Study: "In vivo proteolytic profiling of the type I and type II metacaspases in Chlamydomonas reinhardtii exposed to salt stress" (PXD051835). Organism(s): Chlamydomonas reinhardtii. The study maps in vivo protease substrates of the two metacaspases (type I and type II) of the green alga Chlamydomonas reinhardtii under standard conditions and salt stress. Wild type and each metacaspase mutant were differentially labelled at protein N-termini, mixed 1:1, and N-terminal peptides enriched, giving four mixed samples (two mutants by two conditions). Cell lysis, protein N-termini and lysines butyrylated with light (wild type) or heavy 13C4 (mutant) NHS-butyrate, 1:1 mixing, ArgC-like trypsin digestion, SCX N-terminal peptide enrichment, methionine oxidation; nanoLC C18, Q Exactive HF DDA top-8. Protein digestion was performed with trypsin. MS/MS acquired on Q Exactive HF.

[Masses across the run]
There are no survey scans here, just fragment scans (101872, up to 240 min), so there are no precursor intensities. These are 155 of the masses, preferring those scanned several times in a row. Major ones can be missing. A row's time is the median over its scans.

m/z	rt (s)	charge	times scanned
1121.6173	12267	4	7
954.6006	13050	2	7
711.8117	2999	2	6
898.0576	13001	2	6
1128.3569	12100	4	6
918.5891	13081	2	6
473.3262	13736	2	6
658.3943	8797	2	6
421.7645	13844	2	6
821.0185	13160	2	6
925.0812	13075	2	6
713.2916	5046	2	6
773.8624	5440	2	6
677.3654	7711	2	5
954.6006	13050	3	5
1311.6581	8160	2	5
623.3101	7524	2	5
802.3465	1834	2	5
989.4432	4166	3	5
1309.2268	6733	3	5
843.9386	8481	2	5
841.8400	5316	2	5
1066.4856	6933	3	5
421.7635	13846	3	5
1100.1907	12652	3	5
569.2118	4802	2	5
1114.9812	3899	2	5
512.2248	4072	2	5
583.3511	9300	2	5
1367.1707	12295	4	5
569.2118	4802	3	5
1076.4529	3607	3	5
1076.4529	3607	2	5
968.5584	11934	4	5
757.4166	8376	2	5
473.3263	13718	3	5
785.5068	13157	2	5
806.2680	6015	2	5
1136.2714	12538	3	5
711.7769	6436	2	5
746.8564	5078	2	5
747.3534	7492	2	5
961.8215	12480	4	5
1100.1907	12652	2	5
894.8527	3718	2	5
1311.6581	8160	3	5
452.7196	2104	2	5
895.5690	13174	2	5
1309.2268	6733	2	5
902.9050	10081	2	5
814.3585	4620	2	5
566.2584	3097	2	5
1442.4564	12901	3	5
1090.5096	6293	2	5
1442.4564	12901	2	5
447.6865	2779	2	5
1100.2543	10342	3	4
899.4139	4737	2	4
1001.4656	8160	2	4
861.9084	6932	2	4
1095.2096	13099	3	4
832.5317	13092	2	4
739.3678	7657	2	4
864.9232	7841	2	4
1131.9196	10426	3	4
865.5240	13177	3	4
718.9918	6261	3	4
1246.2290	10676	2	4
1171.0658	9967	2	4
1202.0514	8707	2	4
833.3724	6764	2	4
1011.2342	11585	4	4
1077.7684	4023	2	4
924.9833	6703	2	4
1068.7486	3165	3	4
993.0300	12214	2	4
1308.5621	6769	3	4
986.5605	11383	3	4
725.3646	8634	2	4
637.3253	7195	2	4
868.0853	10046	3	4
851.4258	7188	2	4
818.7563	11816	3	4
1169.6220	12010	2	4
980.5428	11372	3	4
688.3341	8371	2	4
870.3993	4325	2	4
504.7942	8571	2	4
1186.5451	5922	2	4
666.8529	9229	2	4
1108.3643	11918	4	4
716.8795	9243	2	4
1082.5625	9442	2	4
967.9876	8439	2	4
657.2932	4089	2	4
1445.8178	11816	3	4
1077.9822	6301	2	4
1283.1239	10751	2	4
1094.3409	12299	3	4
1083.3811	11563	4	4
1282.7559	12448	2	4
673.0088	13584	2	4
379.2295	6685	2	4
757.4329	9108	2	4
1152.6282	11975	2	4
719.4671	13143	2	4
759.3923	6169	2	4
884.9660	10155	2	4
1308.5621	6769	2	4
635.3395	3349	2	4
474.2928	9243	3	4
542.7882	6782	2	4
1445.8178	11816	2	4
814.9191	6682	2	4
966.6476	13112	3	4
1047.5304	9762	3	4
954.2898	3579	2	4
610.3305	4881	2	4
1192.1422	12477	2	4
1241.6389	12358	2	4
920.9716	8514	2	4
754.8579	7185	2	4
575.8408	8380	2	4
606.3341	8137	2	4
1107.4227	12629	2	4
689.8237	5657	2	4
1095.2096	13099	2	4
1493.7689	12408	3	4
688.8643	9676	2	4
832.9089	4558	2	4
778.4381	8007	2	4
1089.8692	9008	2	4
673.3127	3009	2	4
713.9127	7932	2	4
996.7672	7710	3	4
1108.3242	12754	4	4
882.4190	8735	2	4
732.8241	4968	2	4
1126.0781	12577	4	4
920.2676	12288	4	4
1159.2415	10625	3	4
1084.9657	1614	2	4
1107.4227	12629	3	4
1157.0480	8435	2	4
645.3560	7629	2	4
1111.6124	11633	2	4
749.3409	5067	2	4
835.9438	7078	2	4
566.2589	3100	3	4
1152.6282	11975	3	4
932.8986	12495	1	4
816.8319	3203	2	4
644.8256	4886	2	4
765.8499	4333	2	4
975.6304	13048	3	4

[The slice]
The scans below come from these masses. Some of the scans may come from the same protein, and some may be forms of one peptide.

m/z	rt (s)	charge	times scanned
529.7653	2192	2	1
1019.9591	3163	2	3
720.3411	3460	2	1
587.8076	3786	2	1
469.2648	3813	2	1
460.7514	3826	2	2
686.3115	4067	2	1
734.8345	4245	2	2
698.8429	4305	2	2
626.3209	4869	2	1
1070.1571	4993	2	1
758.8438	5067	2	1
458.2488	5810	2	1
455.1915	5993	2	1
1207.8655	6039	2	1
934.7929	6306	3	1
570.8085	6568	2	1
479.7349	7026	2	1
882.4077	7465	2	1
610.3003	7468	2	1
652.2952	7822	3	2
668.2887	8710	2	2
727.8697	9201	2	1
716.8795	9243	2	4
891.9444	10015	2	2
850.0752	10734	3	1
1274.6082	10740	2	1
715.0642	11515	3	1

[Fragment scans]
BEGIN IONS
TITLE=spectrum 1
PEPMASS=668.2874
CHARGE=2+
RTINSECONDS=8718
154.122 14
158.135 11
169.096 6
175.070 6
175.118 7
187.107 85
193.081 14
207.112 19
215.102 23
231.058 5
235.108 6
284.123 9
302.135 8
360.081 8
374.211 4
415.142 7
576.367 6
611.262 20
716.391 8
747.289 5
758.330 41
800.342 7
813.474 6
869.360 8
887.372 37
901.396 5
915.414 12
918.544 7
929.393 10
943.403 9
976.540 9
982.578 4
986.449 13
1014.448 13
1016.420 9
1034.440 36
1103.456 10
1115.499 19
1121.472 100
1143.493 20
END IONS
Annotation: -
Sequence: unidentified

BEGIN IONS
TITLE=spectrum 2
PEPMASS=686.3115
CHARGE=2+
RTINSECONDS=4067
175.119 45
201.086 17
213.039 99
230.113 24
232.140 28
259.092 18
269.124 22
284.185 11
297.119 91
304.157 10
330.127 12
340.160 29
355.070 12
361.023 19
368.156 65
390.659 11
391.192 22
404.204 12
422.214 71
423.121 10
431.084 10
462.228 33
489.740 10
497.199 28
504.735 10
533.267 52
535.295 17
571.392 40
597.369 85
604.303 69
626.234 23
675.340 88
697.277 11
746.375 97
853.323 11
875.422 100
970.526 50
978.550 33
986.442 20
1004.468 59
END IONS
Annotation: y1+ 175.119, y2+ 304.157, y3+ 391.192, y4+ 462.228, y5+ 533.267, y6+ 604.303, y7+ 675.340, y8+ 746.375, y9+ 875.422, y10+ 1004.468, b4+ 297.119, b5+ 368.156, b6+ 497.199, b7+ 626.234, b8+ 697.277, y10-H2O+ 986.442, a4+ 269.124, a5+ 340.160, int. AE 201.086, int. AAS 230.113, int. EE 259.092, int. AEE 330.127
Sequence: [-17.0265]-QAGGAEEAAAAASER
Match probability: 99%
Other contenders: -

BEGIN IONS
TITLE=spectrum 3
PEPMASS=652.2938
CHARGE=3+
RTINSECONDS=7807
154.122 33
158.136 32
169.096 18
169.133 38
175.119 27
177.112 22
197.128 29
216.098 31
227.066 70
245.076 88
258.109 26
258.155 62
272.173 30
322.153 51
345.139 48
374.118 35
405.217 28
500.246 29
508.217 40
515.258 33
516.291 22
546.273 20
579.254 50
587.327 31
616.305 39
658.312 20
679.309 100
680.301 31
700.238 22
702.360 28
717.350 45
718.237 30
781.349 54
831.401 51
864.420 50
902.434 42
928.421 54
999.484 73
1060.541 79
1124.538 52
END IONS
Annotation: y1+ 175.119, y2+ 322.153, y4+ 508.217, y5+ 579.254, y6+ 680.301, y7+ 781.349, y8+ 928.421, y10+ 1124.538, b2+ 245.076, b3+ 374.118, y2-CH4SO+ 258.155, y5-CH4SO+ 515.258, y6-CH4SO+ 616.305, y7-CH4SO+ 717.350, y8-CH4SO+ 864.420, y10-CH4SO+ 1060.541, b2-H2O+ 227.066, b6-H2O+ 700.238, int. AAD 258.109, int. ESQ 345.139
Sequence: [+42.0106]-SDESQELPVFTTAADM[+15.9949]R
Match probability: 99%
Other contenders: -

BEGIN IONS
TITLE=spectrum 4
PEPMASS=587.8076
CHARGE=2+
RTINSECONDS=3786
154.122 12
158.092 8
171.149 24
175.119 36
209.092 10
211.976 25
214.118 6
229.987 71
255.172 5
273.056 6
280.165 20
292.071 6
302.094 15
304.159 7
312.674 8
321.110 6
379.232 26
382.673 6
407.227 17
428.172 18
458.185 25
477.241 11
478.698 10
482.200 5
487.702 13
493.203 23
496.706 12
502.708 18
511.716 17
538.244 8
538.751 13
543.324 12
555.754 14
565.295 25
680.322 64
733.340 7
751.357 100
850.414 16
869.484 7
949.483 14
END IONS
Annotation: y1+ 175.119, y5+ 565.295, y6+ 680.322, y7+ 751.357, y8+ 850.414, y9+ 949.483, y1-NH3+ 158.092, y7-H2O+ 733.340, b2-NH3+ 209.092, b4-NH3+ 407.227
Sequence: QPVVADTTTSR
Match probability: 99%
Other contenders: -

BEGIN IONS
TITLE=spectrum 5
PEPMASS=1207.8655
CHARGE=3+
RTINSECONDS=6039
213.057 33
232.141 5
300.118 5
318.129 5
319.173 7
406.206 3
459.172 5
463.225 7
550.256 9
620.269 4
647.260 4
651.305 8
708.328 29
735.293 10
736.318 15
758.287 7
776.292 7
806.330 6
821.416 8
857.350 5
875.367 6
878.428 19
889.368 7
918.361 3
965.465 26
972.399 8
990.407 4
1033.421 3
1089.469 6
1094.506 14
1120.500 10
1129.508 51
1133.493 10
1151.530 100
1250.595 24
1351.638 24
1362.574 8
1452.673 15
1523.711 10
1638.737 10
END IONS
Annotation: y2+ 232.141, y3+ 319.173, y4+ 406.206, y5+ 463.225, y6+ 550.256, y7+ 651.305, y8+ 708.328, y9+ 821.416, y10+ 878.428, y11+ 965.465, y12+ 1094.506, y13+ 1151.530, y14+ 1250.595, y15+ 1351.638, y16+ 1452.673, y17+ 1523.711, y18+ 1638.737, y24++ 1129.508, b3+ 318.129, b6+ 647.260, b7+ 776.292, b8+ 875.367, b12+ 1362.574, y24-H2O++ 1120.500, b3-H2O+ 300.118, b7-H2O+ 758.287, b8-H2O+ 857.350, int. EVDD 459.172, int. PGSYSQ 620.269
Sequence: STEVDDEVQTEEPGSYSQDATTVGESGLGTSGSSGR picked at isotope +2
Match probability: 98%
Other contenders: -

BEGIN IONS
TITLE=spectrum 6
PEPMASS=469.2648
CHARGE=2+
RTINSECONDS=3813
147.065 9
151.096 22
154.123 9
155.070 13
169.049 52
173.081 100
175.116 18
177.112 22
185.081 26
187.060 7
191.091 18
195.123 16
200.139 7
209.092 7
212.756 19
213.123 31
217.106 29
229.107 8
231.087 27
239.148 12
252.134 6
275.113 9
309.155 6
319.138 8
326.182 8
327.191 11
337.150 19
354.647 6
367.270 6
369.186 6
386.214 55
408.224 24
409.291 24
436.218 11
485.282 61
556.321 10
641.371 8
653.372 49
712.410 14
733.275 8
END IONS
Annotation: y1+ 175.116, y3+ 386.214, y4+ 485.282, y6+ 641.371, y7+ 712.410, y3-NH3+ 369.186, b2-NH3+ 209.092, b4-NH3+ 337.150, b5-NH3+ 436.218
Sequence: QPAGVVPNR
Match probability: 99%
Other contenders: -

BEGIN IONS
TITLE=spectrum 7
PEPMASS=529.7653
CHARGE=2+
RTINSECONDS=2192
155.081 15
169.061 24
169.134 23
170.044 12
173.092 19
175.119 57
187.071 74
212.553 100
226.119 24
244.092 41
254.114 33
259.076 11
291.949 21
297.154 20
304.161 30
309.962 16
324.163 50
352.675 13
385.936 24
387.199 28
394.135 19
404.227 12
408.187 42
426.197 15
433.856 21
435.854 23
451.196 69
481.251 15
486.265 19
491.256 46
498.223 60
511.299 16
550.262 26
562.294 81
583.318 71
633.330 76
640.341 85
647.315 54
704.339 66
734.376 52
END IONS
Annotation: y1+ 175.119, y4+ 404.227, y5+ 491.256, y6+ 562.294, y7+ 633.330, y8+ 734.376, b3+ 254.114, b5+ 426.197, y4-NH3+ 387.199, b5-H2O+ 408.187, b7-H2O+ 550.262, a2+ 155.081, a3+ 226.119
Sequence: [-17.0265]-QAAATAASTAGR
Match probability: 98%
Other contenders: -

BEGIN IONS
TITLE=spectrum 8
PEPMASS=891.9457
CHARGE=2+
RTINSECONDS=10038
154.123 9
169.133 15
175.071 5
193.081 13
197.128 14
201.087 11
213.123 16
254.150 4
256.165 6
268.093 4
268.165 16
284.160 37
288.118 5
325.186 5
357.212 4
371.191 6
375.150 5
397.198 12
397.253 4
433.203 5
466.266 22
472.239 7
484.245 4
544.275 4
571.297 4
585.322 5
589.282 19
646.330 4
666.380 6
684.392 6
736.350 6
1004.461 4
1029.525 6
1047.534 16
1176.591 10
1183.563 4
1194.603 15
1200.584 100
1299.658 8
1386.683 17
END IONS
Annotation: y2+ 193.081, y6+ 589.282, y7+ 736.350, b5+ 585.322, b6+ 684.392, b9+ 1047.534, b10+ 1194.603, b11++ 646.330, y2-H2O+ 175.071, y4-H2O+ 375.150, b2-H2O+ 197.128, b3-H2O+ 254.150, b6-H2O+ 666.380, b9-H2O+ 1029.525, b10-H2O+ 1176.591, int. PVA 268.165, int. AES 288.118, int. TGK[+70.0419] 357.212, int. GK[+70.0419]D 371.191, int. TGK[+70.0419]D 472.239
Sequence: LTGK[+70.0419]DVSFEFPVAESS
Match probability: 40%
Other contenders: something unlisted (prob. 60%)

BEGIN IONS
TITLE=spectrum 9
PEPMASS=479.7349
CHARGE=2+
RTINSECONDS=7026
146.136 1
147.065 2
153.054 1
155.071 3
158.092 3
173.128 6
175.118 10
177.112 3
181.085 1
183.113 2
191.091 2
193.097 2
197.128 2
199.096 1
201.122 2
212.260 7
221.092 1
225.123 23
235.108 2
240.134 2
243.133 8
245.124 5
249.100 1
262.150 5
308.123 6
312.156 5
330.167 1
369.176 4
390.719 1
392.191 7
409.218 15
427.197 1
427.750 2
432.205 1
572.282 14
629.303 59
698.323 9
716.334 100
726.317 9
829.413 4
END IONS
Annotation: y1+ 175.118, y2+ 262.150, y3+ 409.218, y4+ 572.282, y5+ 629.303, y6+ 716.334, y7+ 829.413, b2+ 243.133, b3+ 330.167, y1-NH3+ 158.092, y2-NH3+ 245.124, y3-NH3+ 392.191, y6-H2O+ 698.323, b2-H2O+ 225.123, b3-H2O+ 312.156, b4-H2O+ 369.176, int. LS-CO 173.128, int. LS-H2O 183.113, int. GY-CO 193.097, int. LS 201.122, int. GY 221.092, int. FS 235.108, int. SGY 308.123
Sequence: [+42.0106]-SLSGYFSR
Match probability: 99%
Other contenders: -

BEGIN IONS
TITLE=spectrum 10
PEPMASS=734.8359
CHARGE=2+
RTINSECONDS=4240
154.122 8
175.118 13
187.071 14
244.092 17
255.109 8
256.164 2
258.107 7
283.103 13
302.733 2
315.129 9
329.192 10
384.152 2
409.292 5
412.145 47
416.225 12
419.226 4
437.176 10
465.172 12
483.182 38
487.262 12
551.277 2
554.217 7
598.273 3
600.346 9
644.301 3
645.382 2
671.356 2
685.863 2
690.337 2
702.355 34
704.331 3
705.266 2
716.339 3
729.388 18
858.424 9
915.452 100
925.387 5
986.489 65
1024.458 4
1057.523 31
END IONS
Annotation: y1+ 175.118, y3+ 329.192, y4+ 416.225, y5+ 487.262, y6+ 600.346, y7+ 729.388, y8+ 858.424, y9+ 915.452, y10+ 986.489, y11+ 1057.523, b4+ 283.103, b5+ 412.145, b6+ 483.182, b7+ 554.217, b6-H2O+ 465.172, a4+ 255.109, a5+ 384.152, int. GE 187.071, int. GGE 244.092, int. GEA 258.107, int. GGEA 315.129
Sequence: [-17.0265]-QGGGEAAGEELASGPR
Match probability: 99%
Other contenders: -

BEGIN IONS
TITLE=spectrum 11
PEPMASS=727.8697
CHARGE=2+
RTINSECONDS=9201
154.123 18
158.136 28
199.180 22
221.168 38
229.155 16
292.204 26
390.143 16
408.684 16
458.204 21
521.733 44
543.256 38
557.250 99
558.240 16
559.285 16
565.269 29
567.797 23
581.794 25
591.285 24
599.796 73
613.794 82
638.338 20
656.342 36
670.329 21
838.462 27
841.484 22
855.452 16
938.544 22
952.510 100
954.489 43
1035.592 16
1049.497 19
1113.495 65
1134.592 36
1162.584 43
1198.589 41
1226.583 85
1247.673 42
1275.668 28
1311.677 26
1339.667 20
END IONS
Annotation: y2+ 229.155, y8+ 855.452, y9+ 952.510, b4+ 390.143, b11+ 1113.495, b12+ 1226.583, b13+ 1339.667, b11-CH4SO+ 1049.497, b12-CH4SO+ 1162.584, b13-CH4SO+ 1275.668, a12+ 1198.589, a13+ 1311.677
Sequence: GGQM[+15.9949]LPPPPEALIP plus a sodium ion in place of a proton (+21.982 Da), site not determined
Match probability: 40%
Other contenders: something unlisted (prob. 60%)

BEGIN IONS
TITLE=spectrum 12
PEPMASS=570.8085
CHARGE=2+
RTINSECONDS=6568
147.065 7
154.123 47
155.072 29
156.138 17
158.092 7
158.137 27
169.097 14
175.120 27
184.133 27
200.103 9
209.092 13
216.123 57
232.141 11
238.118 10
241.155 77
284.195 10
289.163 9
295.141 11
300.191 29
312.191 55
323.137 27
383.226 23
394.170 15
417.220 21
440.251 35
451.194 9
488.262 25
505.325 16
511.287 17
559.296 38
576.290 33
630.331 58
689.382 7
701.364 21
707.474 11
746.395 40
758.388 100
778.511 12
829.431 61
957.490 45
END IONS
Annotation: y1+ 175.120, y2+ 232.141, y3+ 289.163, y5+ 417.220, y7+ 630.331, y9+ 758.388, y10+ 829.431, y1-NH3+ 158.092, int. AAG 200.103
Sequence: GPRAAGGRGAGGR picked at isotope +1
Match probability: 99%
Other contenders: -

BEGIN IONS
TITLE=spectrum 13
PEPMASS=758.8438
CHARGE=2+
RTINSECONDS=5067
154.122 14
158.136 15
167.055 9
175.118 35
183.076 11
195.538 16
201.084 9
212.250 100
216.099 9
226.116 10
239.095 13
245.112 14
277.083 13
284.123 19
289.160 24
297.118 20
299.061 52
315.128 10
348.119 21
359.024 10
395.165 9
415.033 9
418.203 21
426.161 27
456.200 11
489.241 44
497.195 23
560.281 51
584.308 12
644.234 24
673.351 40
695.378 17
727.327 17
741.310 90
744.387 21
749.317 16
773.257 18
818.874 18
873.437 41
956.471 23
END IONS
Annotation: y1+ 175.118, y2+ 289.160, y3+ 418.203, y4+ 489.241, y5+ 560.281, y6+ 673.351, y7+ 744.387, y8+ 873.437, b2+ 183.076, b3+ 297.118, b4+ 426.161, b5+ 497.195, b6+ 644.234, b7+ 773.257, y9-CH4SO+ 956.471, int. ANE 315.128, int. EAM[+15.9949] 348.119
Sequence: [-17.0265]-QANEAM[+15.9949]EALAAENR
Match probability: 90%
Other contenders: -

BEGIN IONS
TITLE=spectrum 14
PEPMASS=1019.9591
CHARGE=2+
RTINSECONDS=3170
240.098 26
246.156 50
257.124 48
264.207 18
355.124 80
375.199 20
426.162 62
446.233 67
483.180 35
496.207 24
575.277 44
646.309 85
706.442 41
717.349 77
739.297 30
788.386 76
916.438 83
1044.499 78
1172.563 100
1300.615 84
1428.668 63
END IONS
Annotation: y2+ 246.156, y3+ 375.199, y4+ 446.233, y5+ 575.277, y6+ 646.309, y7+ 717.349, y8+ 788.386, y9+ 916.438, y10+ 1044.499, y11+ 1172.563, y12+ 1300.615, y13+ 1428.668, b3+ 355.124, b4+ 426.162, b5+ 483.180, b7+ 739.297, int. QQ 257.124
Sequence: [-17.0265]-QDQAGQQQQQQAAAEAEAR
Match probability: 99%
Other contenders: -

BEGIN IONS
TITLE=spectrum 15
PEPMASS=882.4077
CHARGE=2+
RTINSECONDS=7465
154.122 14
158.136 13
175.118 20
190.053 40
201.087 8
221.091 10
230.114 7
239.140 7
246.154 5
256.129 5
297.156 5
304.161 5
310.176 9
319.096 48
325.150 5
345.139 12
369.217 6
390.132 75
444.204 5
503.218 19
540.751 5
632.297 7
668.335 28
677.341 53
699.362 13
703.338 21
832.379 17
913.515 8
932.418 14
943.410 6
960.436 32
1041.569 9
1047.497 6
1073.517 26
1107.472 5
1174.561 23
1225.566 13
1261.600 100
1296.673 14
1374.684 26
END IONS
Annotation: y1+ 175.118, y2+ 304.161, y5+ 632.297, y6+ 703.338, y7+ 832.379, y8+ 960.436, y9+ 1073.517, y10+ 1174.561, y11+ 1261.600, y12+ 1374.684, b1+ 190.053, b2+ 319.096, b3+ 390.132, b4+ 503.218, y8-NH3+ 943.410, int. EA 201.087
Sequence: [+42.0106]-M[+15.9949]EAISTLQEAEAQER
Match probability: 99%
Other contenders: -

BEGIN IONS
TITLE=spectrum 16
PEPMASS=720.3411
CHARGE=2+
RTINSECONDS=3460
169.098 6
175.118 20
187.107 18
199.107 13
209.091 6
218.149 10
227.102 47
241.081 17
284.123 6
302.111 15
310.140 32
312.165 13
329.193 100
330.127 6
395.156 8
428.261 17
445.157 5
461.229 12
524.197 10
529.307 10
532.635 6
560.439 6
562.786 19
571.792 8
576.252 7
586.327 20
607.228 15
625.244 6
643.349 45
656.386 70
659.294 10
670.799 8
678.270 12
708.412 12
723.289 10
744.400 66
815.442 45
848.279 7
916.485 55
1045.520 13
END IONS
Annotation: y1+ 175.118, y3+ 329.193, y4+ 428.261, y5+ 529.307, y6+ 586.327, y7+ 643.349, y8+ 744.400, y9+ 815.442, y10+ 916.485, y11+ 1045.520, y12++ 571.792, b4+ 395.156, b5+ 524.197, b6+ 625.244, y3-NH3+ 312.165, y12-H2O++ 562.786, b6-H2O+ 607.228, b7-H2O+ 678.270, int. EP-CO 199.107, int. EP-H2O 209.091, int. EP 227.102, int. GEP 284.123
Sequence: [-17.0265]-QGEPETATGGTVPGR
Match probability: 98%
Other contenders: -

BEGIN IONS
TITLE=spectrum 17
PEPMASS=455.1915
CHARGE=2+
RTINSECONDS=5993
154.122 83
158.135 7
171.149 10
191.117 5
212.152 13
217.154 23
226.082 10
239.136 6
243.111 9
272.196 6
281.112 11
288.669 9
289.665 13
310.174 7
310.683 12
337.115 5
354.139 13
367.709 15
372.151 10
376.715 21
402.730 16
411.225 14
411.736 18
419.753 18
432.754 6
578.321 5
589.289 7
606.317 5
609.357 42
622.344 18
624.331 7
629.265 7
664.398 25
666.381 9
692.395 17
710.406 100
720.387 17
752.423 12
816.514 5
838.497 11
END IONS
Annotation: -
Sequence: unknown

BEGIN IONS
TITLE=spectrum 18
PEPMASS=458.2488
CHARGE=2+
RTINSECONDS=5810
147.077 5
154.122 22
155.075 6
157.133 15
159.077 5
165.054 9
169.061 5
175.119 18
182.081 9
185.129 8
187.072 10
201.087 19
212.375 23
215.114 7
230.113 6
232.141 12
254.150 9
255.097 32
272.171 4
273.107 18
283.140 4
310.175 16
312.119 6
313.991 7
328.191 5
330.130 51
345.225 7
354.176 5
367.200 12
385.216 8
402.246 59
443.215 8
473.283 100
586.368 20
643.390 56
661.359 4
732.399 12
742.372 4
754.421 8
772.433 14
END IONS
Annotation: y1+ 175.119, y2+ 232.141, y3+ 345.225, y4+ 402.246, y5+ 473.283, y6+ 586.368, y7+ 643.390, y8+ 772.433, b2+ 273.107, b3+ 330.130, b4+ 443.215, y2-NH3+ 215.114, y4-NH3+ 385.216, y8-H2O+ 754.421, b2-H2O+ 255.097, b3-H2O+ 312.119, int. LA-CO 157.133, int. EG-CO 159.077, int. EG-H2O 169.061, int. LA 185.129, int. EG 187.072
Sequence: [+42.0106]-TEGLAGLGR
Match probability: 99%
Other contenders: -

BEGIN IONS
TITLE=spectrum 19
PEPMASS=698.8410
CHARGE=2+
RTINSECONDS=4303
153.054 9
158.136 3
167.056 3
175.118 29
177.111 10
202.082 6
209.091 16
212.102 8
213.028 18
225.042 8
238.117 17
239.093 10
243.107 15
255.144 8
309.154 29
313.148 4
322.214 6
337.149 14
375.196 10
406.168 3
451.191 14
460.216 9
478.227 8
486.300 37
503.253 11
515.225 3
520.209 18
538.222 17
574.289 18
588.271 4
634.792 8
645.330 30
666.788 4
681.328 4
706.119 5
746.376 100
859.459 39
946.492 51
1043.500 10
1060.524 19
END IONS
Annotation: y1+ 175.118, y3+ 375.196, y4+ 503.253, y5+ 574.289, y6+ 645.330, y7+ 746.376, y8+ 859.459, y9+ 946.492, y10+ 1060.524, b2+ 209.091, b4+ 337.149, b5+ 451.191, b6+ 538.222, y10-NH3+ 1043.500, b6-H2O+ 520.209, a3+ 238.117, a4+ 309.154, int. NS 202.082, int. GAN 243.107
Sequence: [-17.0265]-QPGANSITAAQAER
Match probability: 99%
Other contenders: -

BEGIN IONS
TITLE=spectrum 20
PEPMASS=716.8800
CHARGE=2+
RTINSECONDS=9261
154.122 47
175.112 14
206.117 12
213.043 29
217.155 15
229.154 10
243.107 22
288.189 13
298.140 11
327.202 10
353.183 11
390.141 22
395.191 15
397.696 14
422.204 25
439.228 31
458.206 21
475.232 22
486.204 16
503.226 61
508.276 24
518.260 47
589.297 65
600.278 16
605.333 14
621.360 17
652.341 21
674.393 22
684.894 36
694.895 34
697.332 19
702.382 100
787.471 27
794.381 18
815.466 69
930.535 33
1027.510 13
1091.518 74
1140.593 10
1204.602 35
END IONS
Annotation: y2+ 229.154, y9+ 930.535, b3+ 243.107, b4+ 390.141, b5+ 503.226, b6+ 600.278, b7+ 697.332, b8+ 794.381, b11+ 1091.518, b12+ 1204.602, y6-H2O+ 621.360, y8-H2O+ 815.466, b5-CH4SO+ 439.228, b5-NH3+ 486.204, b12-CH4SO+ 1140.593, a5+ 475.232, int. PEA 298.140, int. PPEA 395.191, int. PPEAL 508.276, int. PPPPE 518.260, int. PPPPEA 589.297
Sequence: GGQM[+15.9949]LPPPPEALIP
Match probability: 99%
Other contenders: -

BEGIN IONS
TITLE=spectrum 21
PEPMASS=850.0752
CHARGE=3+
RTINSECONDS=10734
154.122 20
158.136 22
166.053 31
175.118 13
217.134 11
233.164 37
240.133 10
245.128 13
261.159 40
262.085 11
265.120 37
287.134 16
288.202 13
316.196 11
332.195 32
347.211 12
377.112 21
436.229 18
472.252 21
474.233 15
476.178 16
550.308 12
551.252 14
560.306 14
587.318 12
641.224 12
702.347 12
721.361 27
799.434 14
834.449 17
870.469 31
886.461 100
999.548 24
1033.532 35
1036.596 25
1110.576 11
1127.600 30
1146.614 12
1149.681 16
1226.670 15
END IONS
Annotation: y1+ 166.053, y2+ 265.120, y6+ 641.224, b2+ 261.159, b3+ 332.195, b5+ 560.306, b8+ 799.434, b9+ 870.469, b10+ 1033.532, b11+ 1146.614, a2+ 233.164, int. PAA 240.133, int. GGM[+15.9949] 262.085, int. TGQ 287.134, int. DGGM[+15.9949] 377.112, int. PAAAY 474.233, int. PAAAYI 587.318
Sequence: FLALDPAAAYITGQVYNVDGGM[+15.9949]VM[+15.9949]
Match probability: 90%
Other contenders: -

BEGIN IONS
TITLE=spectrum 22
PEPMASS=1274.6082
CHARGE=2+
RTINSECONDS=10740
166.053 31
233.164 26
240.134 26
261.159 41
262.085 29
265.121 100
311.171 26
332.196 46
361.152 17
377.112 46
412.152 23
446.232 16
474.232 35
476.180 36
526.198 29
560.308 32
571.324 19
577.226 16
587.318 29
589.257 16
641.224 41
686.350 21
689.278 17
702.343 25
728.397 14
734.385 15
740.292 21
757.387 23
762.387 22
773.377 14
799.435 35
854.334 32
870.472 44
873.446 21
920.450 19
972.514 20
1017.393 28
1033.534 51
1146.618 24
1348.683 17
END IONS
The same neutral mass as scan 21, at another charge and at about the same time. Shared peaks include that scan's b5+, b8+, b9+, b10+, b11+, y1+, y2+ and y6+.
Annotation: y1+ 166.053, y2+ 265.121, y3+ 412.152, y5+ 526.198, y6+ 641.224, y7+ 740.292, y8+ 854.334, y9+ 1017.393, b2+ 261.159, b3+ 332.196, b5+ 560.308, b7+ 728.397, b8+ 799.435, b9+ 870.472, b10+ 1033.534, b11+ 1146.618, y6-CH4SO+ 577.226, a2+ 233.164, int. PAA 240.134, int. GGM[+15.9949] 262.085, int. PAAA 311.171, int. GGM[+15.9949]V 361.152, int. DGGM[+15.9949] 377.112, int. PAAAY 474.232, int. PAAAYI 587.318
Sequence: FLALDPAAAYITGQVYNVDGGM[+15.9949]VM[+15.9949]
Match probability: 99%
Other contenders: -

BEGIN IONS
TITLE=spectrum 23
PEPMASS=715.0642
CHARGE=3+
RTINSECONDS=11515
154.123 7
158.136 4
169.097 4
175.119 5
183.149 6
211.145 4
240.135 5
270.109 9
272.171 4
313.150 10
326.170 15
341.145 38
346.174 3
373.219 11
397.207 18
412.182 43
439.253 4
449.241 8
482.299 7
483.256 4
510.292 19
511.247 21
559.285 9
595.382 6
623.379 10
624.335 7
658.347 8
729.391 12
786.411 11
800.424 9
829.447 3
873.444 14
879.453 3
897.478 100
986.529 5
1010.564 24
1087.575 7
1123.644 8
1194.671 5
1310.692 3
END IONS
Annotation: y1+ 175.119, y2+ 272.171, y3+ 373.219, y5+ 559.285, y6+ 658.347, y7+ 729.391, y8+ 800.424, y9+ 897.478, y9++ 449.241, y10+ 1010.564, y11+ 1123.644, y12+ 1194.671, b3+ 270.109, b4+ 341.145, b5+ 412.182, b6+ 511.247, b7+ 624.335, a4+ 313.150, a6+ 483.256, int. PA 169.097, int. LP-CO 183.149, int. LP 211.145, int. PAA 240.135, int. PLD 326.170, int. PLDA 397.207, int. LPLD 439.253, int. PLDAI 510.292, int. PLDAIL 623.379
Sequence: [-17.0265]-QSAAAVLPLDAILPAAVADTPR
Match probability: 99%
Other contenders: -

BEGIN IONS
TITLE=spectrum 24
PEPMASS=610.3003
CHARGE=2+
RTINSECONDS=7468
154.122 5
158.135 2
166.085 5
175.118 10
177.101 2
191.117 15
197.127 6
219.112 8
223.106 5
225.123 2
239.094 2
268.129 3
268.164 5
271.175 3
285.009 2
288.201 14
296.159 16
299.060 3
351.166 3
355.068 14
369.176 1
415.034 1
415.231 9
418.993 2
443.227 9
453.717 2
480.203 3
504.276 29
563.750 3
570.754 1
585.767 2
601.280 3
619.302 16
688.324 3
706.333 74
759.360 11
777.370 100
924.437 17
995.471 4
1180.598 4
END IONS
Annotation: y1+ 175.118, y2+ 288.201, y4+ 504.276, y5+ 619.302, y6+ 706.333, y7+ 777.370, y8+ 924.437, y9+ 995.471, b2+ 225.123, b3+ 296.159, b4+ 443.227, y2-NH3+ 271.175, y6-H2O+ 688.324, y7-H2O+ 759.360, y8-H2O++ 453.717, a2+ 197.127, a3+ 268.164, a4+ 415.231, int. AF-CO 191.117, int. AF 219.112
Sequence: [-17.0265]-QIAFASDSELR
Match probability: 99%
Other contenders: -

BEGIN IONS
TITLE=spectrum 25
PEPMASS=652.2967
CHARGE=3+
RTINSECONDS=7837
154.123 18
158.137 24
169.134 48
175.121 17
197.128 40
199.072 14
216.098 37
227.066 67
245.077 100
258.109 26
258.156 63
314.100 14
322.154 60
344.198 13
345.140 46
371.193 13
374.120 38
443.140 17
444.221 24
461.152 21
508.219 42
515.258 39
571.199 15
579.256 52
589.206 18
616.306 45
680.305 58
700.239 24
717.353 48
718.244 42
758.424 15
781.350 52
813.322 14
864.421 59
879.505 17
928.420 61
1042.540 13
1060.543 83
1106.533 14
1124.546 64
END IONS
Same precursor as scan 3. Recurring here: scan 3's y1+, y2+, y4+, y5+, y6+, y7+, y8+ and y10+.
Annotation: y1+ 175.121, y2+ 322.154, y4+ 508.219, y5+ 579.256, y6+ 680.305, y7+ 781.350, y8+ 928.420, y10+ 1124.546, b2+ 245.077, b3+ 374.120, b4+ 461.152, b5+ 589.206, y2-CH4SO+ 258.156, y4-CH4SO+ 444.221, y5-CH4SO+ 515.258, y6-CH4SO+ 616.306, y7-CH4SO+ 717.353, y8-CH4SO+ 864.421, y10-CH4SO+ 1060.543, y10-H2O+ 1106.533, b2-H2O+ 227.066, b4-H2O+ 443.140, b5-H2O+ 571.199, b6-H2O+ 700.239, b7-H2O+ 813.322, int. PV-CO 169.134, int. PV 197.128, int. SQ 216.098, int. QE 258.109, int. PVF 344.198, int. ESQ 345.140, int. QEL 371.193
Sequence: [+42.0106]-SDESQELPVFTTAADM[+15.9949]R
Match probability: 99%
Other contenders: -

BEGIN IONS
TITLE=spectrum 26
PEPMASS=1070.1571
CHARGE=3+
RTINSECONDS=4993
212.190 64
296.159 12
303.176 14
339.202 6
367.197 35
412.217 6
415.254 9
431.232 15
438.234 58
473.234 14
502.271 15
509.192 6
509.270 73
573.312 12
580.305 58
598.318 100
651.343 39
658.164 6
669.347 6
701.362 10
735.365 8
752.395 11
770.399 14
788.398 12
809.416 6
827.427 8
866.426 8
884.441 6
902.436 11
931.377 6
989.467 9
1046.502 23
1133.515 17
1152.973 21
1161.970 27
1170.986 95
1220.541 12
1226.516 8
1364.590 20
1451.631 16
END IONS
Annotation: y3+ 303.176, y5+ 431.232, y6+ 502.271, y7+ 573.312, y9+ 701.362, y10+ 788.398, y11+ 902.436, y12+ 989.467, y13+ 1046.502, y14+ 1133.515, y15+ 1220.541, y17+ 1364.590, y18+ 1451.631, y28++ 1170.986, b7+ 598.318, b8+ 669.347, y10-H2O+ 770.399, y11-H2O+ 884.441, y28-H2O++ 1161.970, y29-NH3++ 1226.516, b3-H2O+ 296.159, b4-H2O+ 367.197, b5-H2O+ 438.234, b6-H2O+ 509.270, b7-H2O+ 580.305, b8-H2O+ 651.343
Sequence: Q[+0.9840]LAAAAAAAQPQDGSSSGSSSGSSSGSNSGAAAGAGAR
Match probability: 90%
Other contenders: -

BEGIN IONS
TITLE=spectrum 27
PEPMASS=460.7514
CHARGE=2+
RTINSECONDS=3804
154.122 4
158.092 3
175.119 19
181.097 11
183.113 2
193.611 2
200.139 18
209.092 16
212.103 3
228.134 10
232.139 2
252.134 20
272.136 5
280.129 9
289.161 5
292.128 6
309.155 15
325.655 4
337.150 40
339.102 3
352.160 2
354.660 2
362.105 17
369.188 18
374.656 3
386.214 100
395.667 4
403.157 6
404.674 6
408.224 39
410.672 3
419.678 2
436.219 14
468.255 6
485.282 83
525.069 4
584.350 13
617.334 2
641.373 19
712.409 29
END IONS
Against scan 6, the neutral mass is about 17.03 Da lighter. The peaks in common include that scan's y1+, y3+, y4+, y6+ and y7+.
Annotation: y1+ 175.119, y2+ 289.161, y3+ 386.214, y4+ 485.282, y5+ 584.350, y6+ 641.373, y7+ 712.409, b2+ 209.092, b3+ 280.129, b4+ 337.150, b5+ 436.219, y1-NH3+ 158.092, y2-NH3+ 272.136, y3-NH3+ 369.188, y4-NH3+ 468.255, a2+ 181.097, a3+ 252.134, a4+ 309.155, a5+ 408.224, int. PN 212.103, int. AGV 228.134
Sequence: [-17.0265]-QPAGVVPNR
Match probability: 99%
Other contenders: -

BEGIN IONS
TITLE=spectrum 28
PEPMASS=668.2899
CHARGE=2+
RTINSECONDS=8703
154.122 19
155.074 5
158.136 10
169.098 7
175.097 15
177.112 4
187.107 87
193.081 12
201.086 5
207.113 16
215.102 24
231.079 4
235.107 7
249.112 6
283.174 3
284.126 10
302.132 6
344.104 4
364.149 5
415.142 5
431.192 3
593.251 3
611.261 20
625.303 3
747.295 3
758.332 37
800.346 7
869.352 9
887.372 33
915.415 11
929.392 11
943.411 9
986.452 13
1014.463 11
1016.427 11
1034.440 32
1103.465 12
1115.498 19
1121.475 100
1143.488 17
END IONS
Annotation: y2+ 193.081, y8+ 887.372, y9+ 1034.440, y10+ 1121.475, b2+ 215.102, b3+ 302.132, b6+ 747.295, b8+ 943.411, b9+ 1014.463, b10+ 1143.488, y8-H2O+ 869.352, y9-H2O+ 1016.427, y10-H2O+ 1103.465, b3-H2O+ 284.126, b4-H2O+ 431.192, a2+ 187.107, a8+ 915.415, a9+ 986.452, a10+ 1115.498, int. AE 201.086, int. SF-CO 207.113, int. SF 235.107
Sequence: DVSFEFPVAESS with a sodium ion in place of a proton (+21.982 Da) (unlocalised)
Match probability: 90%
Other contenders: -

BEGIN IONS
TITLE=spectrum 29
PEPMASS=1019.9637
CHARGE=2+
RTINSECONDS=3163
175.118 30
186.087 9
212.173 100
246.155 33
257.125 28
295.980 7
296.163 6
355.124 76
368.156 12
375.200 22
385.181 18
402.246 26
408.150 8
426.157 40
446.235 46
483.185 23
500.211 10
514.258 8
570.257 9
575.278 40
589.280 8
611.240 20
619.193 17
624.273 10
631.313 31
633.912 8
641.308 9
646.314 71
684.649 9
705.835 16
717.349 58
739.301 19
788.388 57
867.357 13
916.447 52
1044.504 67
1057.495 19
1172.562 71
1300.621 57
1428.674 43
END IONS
The same precursor as scan 14 and at about the same time. Shared peaks include scan 14's y6+, y7+, y8+, y9+, y10+, y11+, y12+ and y13+.
Annotation: y1+ 175.118, y2+ 246.155, y3+ 375.200, y4+ 446.235, y5+ 575.278, y6+ 646.314, y7+ 717.349, y8+ 788.388, y9+ 916.447, y10+ 1044.504, y11+ 1172.562, y12+ 1300.621, y13+ 1428.674, b3+ 355.124, b4+ 426.157, b5+ 483.185, b6+ 611.240, b7+ 739.301, b8+ 867.357, y13-H2O++ 705.835, b4-H2O+ 408.150, int. GQ 186.087, int. QQ 257.125, int. QQQ 385.181
Sequence: [-17.0265]-QDQAGQQQQQQAAAEAEAR
Match probability: 99%
Other contenders: -

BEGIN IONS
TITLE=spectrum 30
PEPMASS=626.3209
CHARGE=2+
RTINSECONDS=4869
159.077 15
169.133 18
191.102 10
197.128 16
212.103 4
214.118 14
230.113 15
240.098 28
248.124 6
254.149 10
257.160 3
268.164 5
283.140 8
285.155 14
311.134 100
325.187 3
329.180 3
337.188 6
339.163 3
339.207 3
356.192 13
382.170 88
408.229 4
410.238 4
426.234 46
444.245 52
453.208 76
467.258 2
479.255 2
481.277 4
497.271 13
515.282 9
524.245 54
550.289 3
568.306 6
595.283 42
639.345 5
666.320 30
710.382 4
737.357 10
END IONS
Annotation: y2+ 191.102, y3+ 248.124, y5+ 444.245, y6+ 515.282, b2+ 240.098, b3+ 311.134, b4+ 382.170, b5+ 453.208, b6+ 524.245, b7+ 595.283, b8+ 666.320, b9+ 737.357, y3-H2O+ 230.113, y4-H2O+ 329.180, y5-H2O+ 426.234, y6-H2O+ 497.271, y7-H2O+ 568.306, y8-H2O+ 639.345, y9-H2O+ 710.382, a2+ 212.103, a3+ 283.140, int. GT 159.077, int. PV-CO 169.133, int. PV 197.128, int. AAA 214.118, int. PVG 254.149, int. APV 268.164, int. AAAA 285.155, int. APVG 325.187
Sequence: [-17.0265]-QQAAAAAAAAPVGTA
Match probability: 99%
Other contenders: -

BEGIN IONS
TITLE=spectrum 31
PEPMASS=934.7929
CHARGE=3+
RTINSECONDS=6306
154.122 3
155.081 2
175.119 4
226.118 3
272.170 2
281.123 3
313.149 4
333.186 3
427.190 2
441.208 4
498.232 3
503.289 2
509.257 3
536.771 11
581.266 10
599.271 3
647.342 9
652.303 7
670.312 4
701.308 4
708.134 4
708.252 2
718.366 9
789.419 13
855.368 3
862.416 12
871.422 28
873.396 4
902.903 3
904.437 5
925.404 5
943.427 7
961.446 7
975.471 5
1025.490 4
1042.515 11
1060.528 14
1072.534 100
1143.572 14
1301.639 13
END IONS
Annotation: y1+ 175.119, y3+ 333.186, y5+ 503.289, y7+ 647.342, y8+ 718.366, y9+ 789.419, y10+ 904.437, y11+ 975.471, y12+ 1072.534, y12++ 536.771, y13+ 1143.572, y15+ 1301.639, y21++ 871.422, y25++ 1042.515, b11+ 961.446, b12+ 1060.528, y21-H2O++ 862.416, b8-NH3+ 701.308, b10-NH3+ 873.396, b11-H2O+ 943.427, int. PG 155.081, int. PGA 226.118, int. PGAS 313.149, int. PGASGA 441.208
Sequence: SGTSASNLTAAVPGASGAGTAPADAAGSAVSAR picked at isotope +1
Match probability: 90%
Other contenders: -

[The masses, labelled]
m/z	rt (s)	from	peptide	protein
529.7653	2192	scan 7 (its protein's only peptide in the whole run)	[-17.0265]-QAAATAASTAGR	TATA element modulatory factor 1 TATA binding domain-containing protein (A0A2K3DF01) (rests on one peptide)
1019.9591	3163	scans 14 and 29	[-17.0265]-QDQAGQQQQQQAAAEAEAR	Uncharacterized protein (A0A2K3DVD8)
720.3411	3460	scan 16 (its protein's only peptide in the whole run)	[-17.0265]-QGEPETATGGTVPGR	Mce/MlaD domain-containing protein (A0A2K3DEI5) (rests on one peptide)
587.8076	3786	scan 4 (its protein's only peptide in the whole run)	QPVVADTTTSR	Cds1 (rests on one peptide)
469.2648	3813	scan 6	QPAGVVPNR	assimilatory sulfite reductase (ferredoxin) (A0A2K3CSG3)
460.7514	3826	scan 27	[-17.0265]-QPAGVVPNR	assimilatory sulfite reductase (ferredoxin) (A0A2K3CSG3)
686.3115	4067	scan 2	[-17.0265]-QAGGAEEAAAAASER	Uncharacterized protein (A0A2K3DNN1)
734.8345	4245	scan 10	[-17.0265]-QGGGEAAGEELASGPR	Uncharacterized protein (A0A2K3DVD8)
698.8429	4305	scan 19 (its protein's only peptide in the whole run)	[-17.0265]-QPGANSITAAQAER	histidine kinase (A0A2K3CZT1) (rests on one peptide)
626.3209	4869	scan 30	[-17.0265]-QQAAAAAAAAPVGTA	assimilatory sulfite reductase (ferredoxin) (A0A2K3CSG3)
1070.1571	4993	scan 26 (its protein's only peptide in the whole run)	Q[+0.9840]LAAAAAAAQPQDGSSSGSSSGSSSGSNSGAAAGAGAR	CRM domain-containing protein (A0A2K3CYN2) (rests on one peptide)
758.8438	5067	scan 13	[-17.0265]-QANEAM[+15.9949]EALAAENR	Uncharacterized protein (A0A2K3DNN1)
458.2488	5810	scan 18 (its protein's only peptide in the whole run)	[+42.0106]-TEGLAGLGR	Myosin motor domain-containing protein (A0A2K3DG07) (rests on one peptide)
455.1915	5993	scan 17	unassigned	-
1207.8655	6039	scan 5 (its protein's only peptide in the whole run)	STEVDDEVQTEEPGSYSQDATTVGESGLGTSGSSGR picked at isotope +2	DUF4378 domain-containing protein (A0A2K3CVN2) (rests on one peptide)
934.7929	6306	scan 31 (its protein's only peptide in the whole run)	SGTSASNLTAAVPGASGAGTAPADAAGSAVSAR picked at isotope +1	Cds1 (rests on one peptide)
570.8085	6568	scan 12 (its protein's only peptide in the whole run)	GPRAAGGRGAGGR picked at isotope +1	CRM domain-containing protein (A0A2K3CYN2) (rests on one peptide)
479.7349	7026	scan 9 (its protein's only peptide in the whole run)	[+42.0106]-SLSGYFSR	NADH dehydrogenase [ubiquinone] 1 alpha subcomplex subunit 12 (Q6UP31) (rests on one peptide)
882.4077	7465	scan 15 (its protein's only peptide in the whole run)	[+42.0106]-M[+15.9949]EAISTLQEAEAQER	Uncharacterized protein (A0A2K3D2J5) (rests on one peptide)
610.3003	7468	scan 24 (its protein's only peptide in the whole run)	[-17.0265]-QIAFASDSELR	MoxR domain-containing protein (A0A2K3CWY8) (rests on one peptide)
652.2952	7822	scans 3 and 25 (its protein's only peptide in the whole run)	[+42.0106]-SDESQELPVFTTAADM[+15.9949]R	Pantoate--beta-alanine ligase (A0A2K3E170) (rests on one peptide)
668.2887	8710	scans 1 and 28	DVSFEFPVAESS with a sodium ion in place of a proton (+21.982 Da) (unlocalised)	40S ribosomal protein S7 (A8JGI9)
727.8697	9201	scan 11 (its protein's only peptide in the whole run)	GGQM[+15.9949]LPPPPEALIP and a sodium ion in place of a proton (+21.982 Da), position not fixed by the fragments (only a guess)	Uncharacterized protein (A0A2K3D376), if the peptide is right (rests on one peptide)
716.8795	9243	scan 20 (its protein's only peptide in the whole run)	GGQM[+15.9949]LPPPPEALIP	Uncharacterized protein (A0A2K3D376) (rests on one peptide)
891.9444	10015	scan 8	LTGK[+70.0419]DVSFEFPVAESS (only a guess)	40S ribosomal protein S7 (A8JGI9), if the peptide is right
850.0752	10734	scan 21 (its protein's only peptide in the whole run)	FLALDPAAAYITGQVYNVDGGM[+15.9949]VM[+15.9949]	3-oxoacyl-[acyl-carrier-protein] reductase (Q84X75) (rests on one peptide)
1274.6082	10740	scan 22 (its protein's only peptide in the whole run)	FLALDPAAAYITGQVYNVDGGM[+15.9949]VM[+15.9949]	3-oxoacyl-[acyl-carrier-protein] reductase (Q84X75) (rests on one peptide)
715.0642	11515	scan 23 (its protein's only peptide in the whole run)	[-17.0265]-QSAAAVLPLDAILPAAVADTPR	Sphingomyelin phosphodiesterase 4 (A0A2K3DNY6) (rests on one peptide)

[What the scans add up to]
- Scans 2 and 13: 2 peptides of Uncharacterized protein (CHLRE_06g275950v5, A0A2K3DNN1). These scans cover residues 1006-1019 and 1672-1686 of its 2136 residues.
- Scans 4 and 31: 2 peptides of ATP-binding cassette half-transporter cadmium sensitive 1 (Cds1, Q6VTH1). These scans cover residues 625-635 and 938-970 of its 1062 residues.
- Scans 6, 27 and 30: 2 peptides of assimilatory sulfite reductase (ferredoxin) (CHLRE_16g693202v5, A0A2K3CSG3). These scans cover residues 108-116 and 607-621 of its 621 residues.
- Scans 10, 14 and 29: 2 peptides of Uncharacterized protein (CHLRE_03g146227v5, A0A2K3DVD8). These scans cover residues 520-538 and 941-956 of its 978 residues.
- Scans 12 and 26: 2 peptides of CRM domain-containing protein (CHLRE_14g630301v5, A0A2K3CYN2). These scans cover residues 218-230 and 390-427 of its 1100 residues.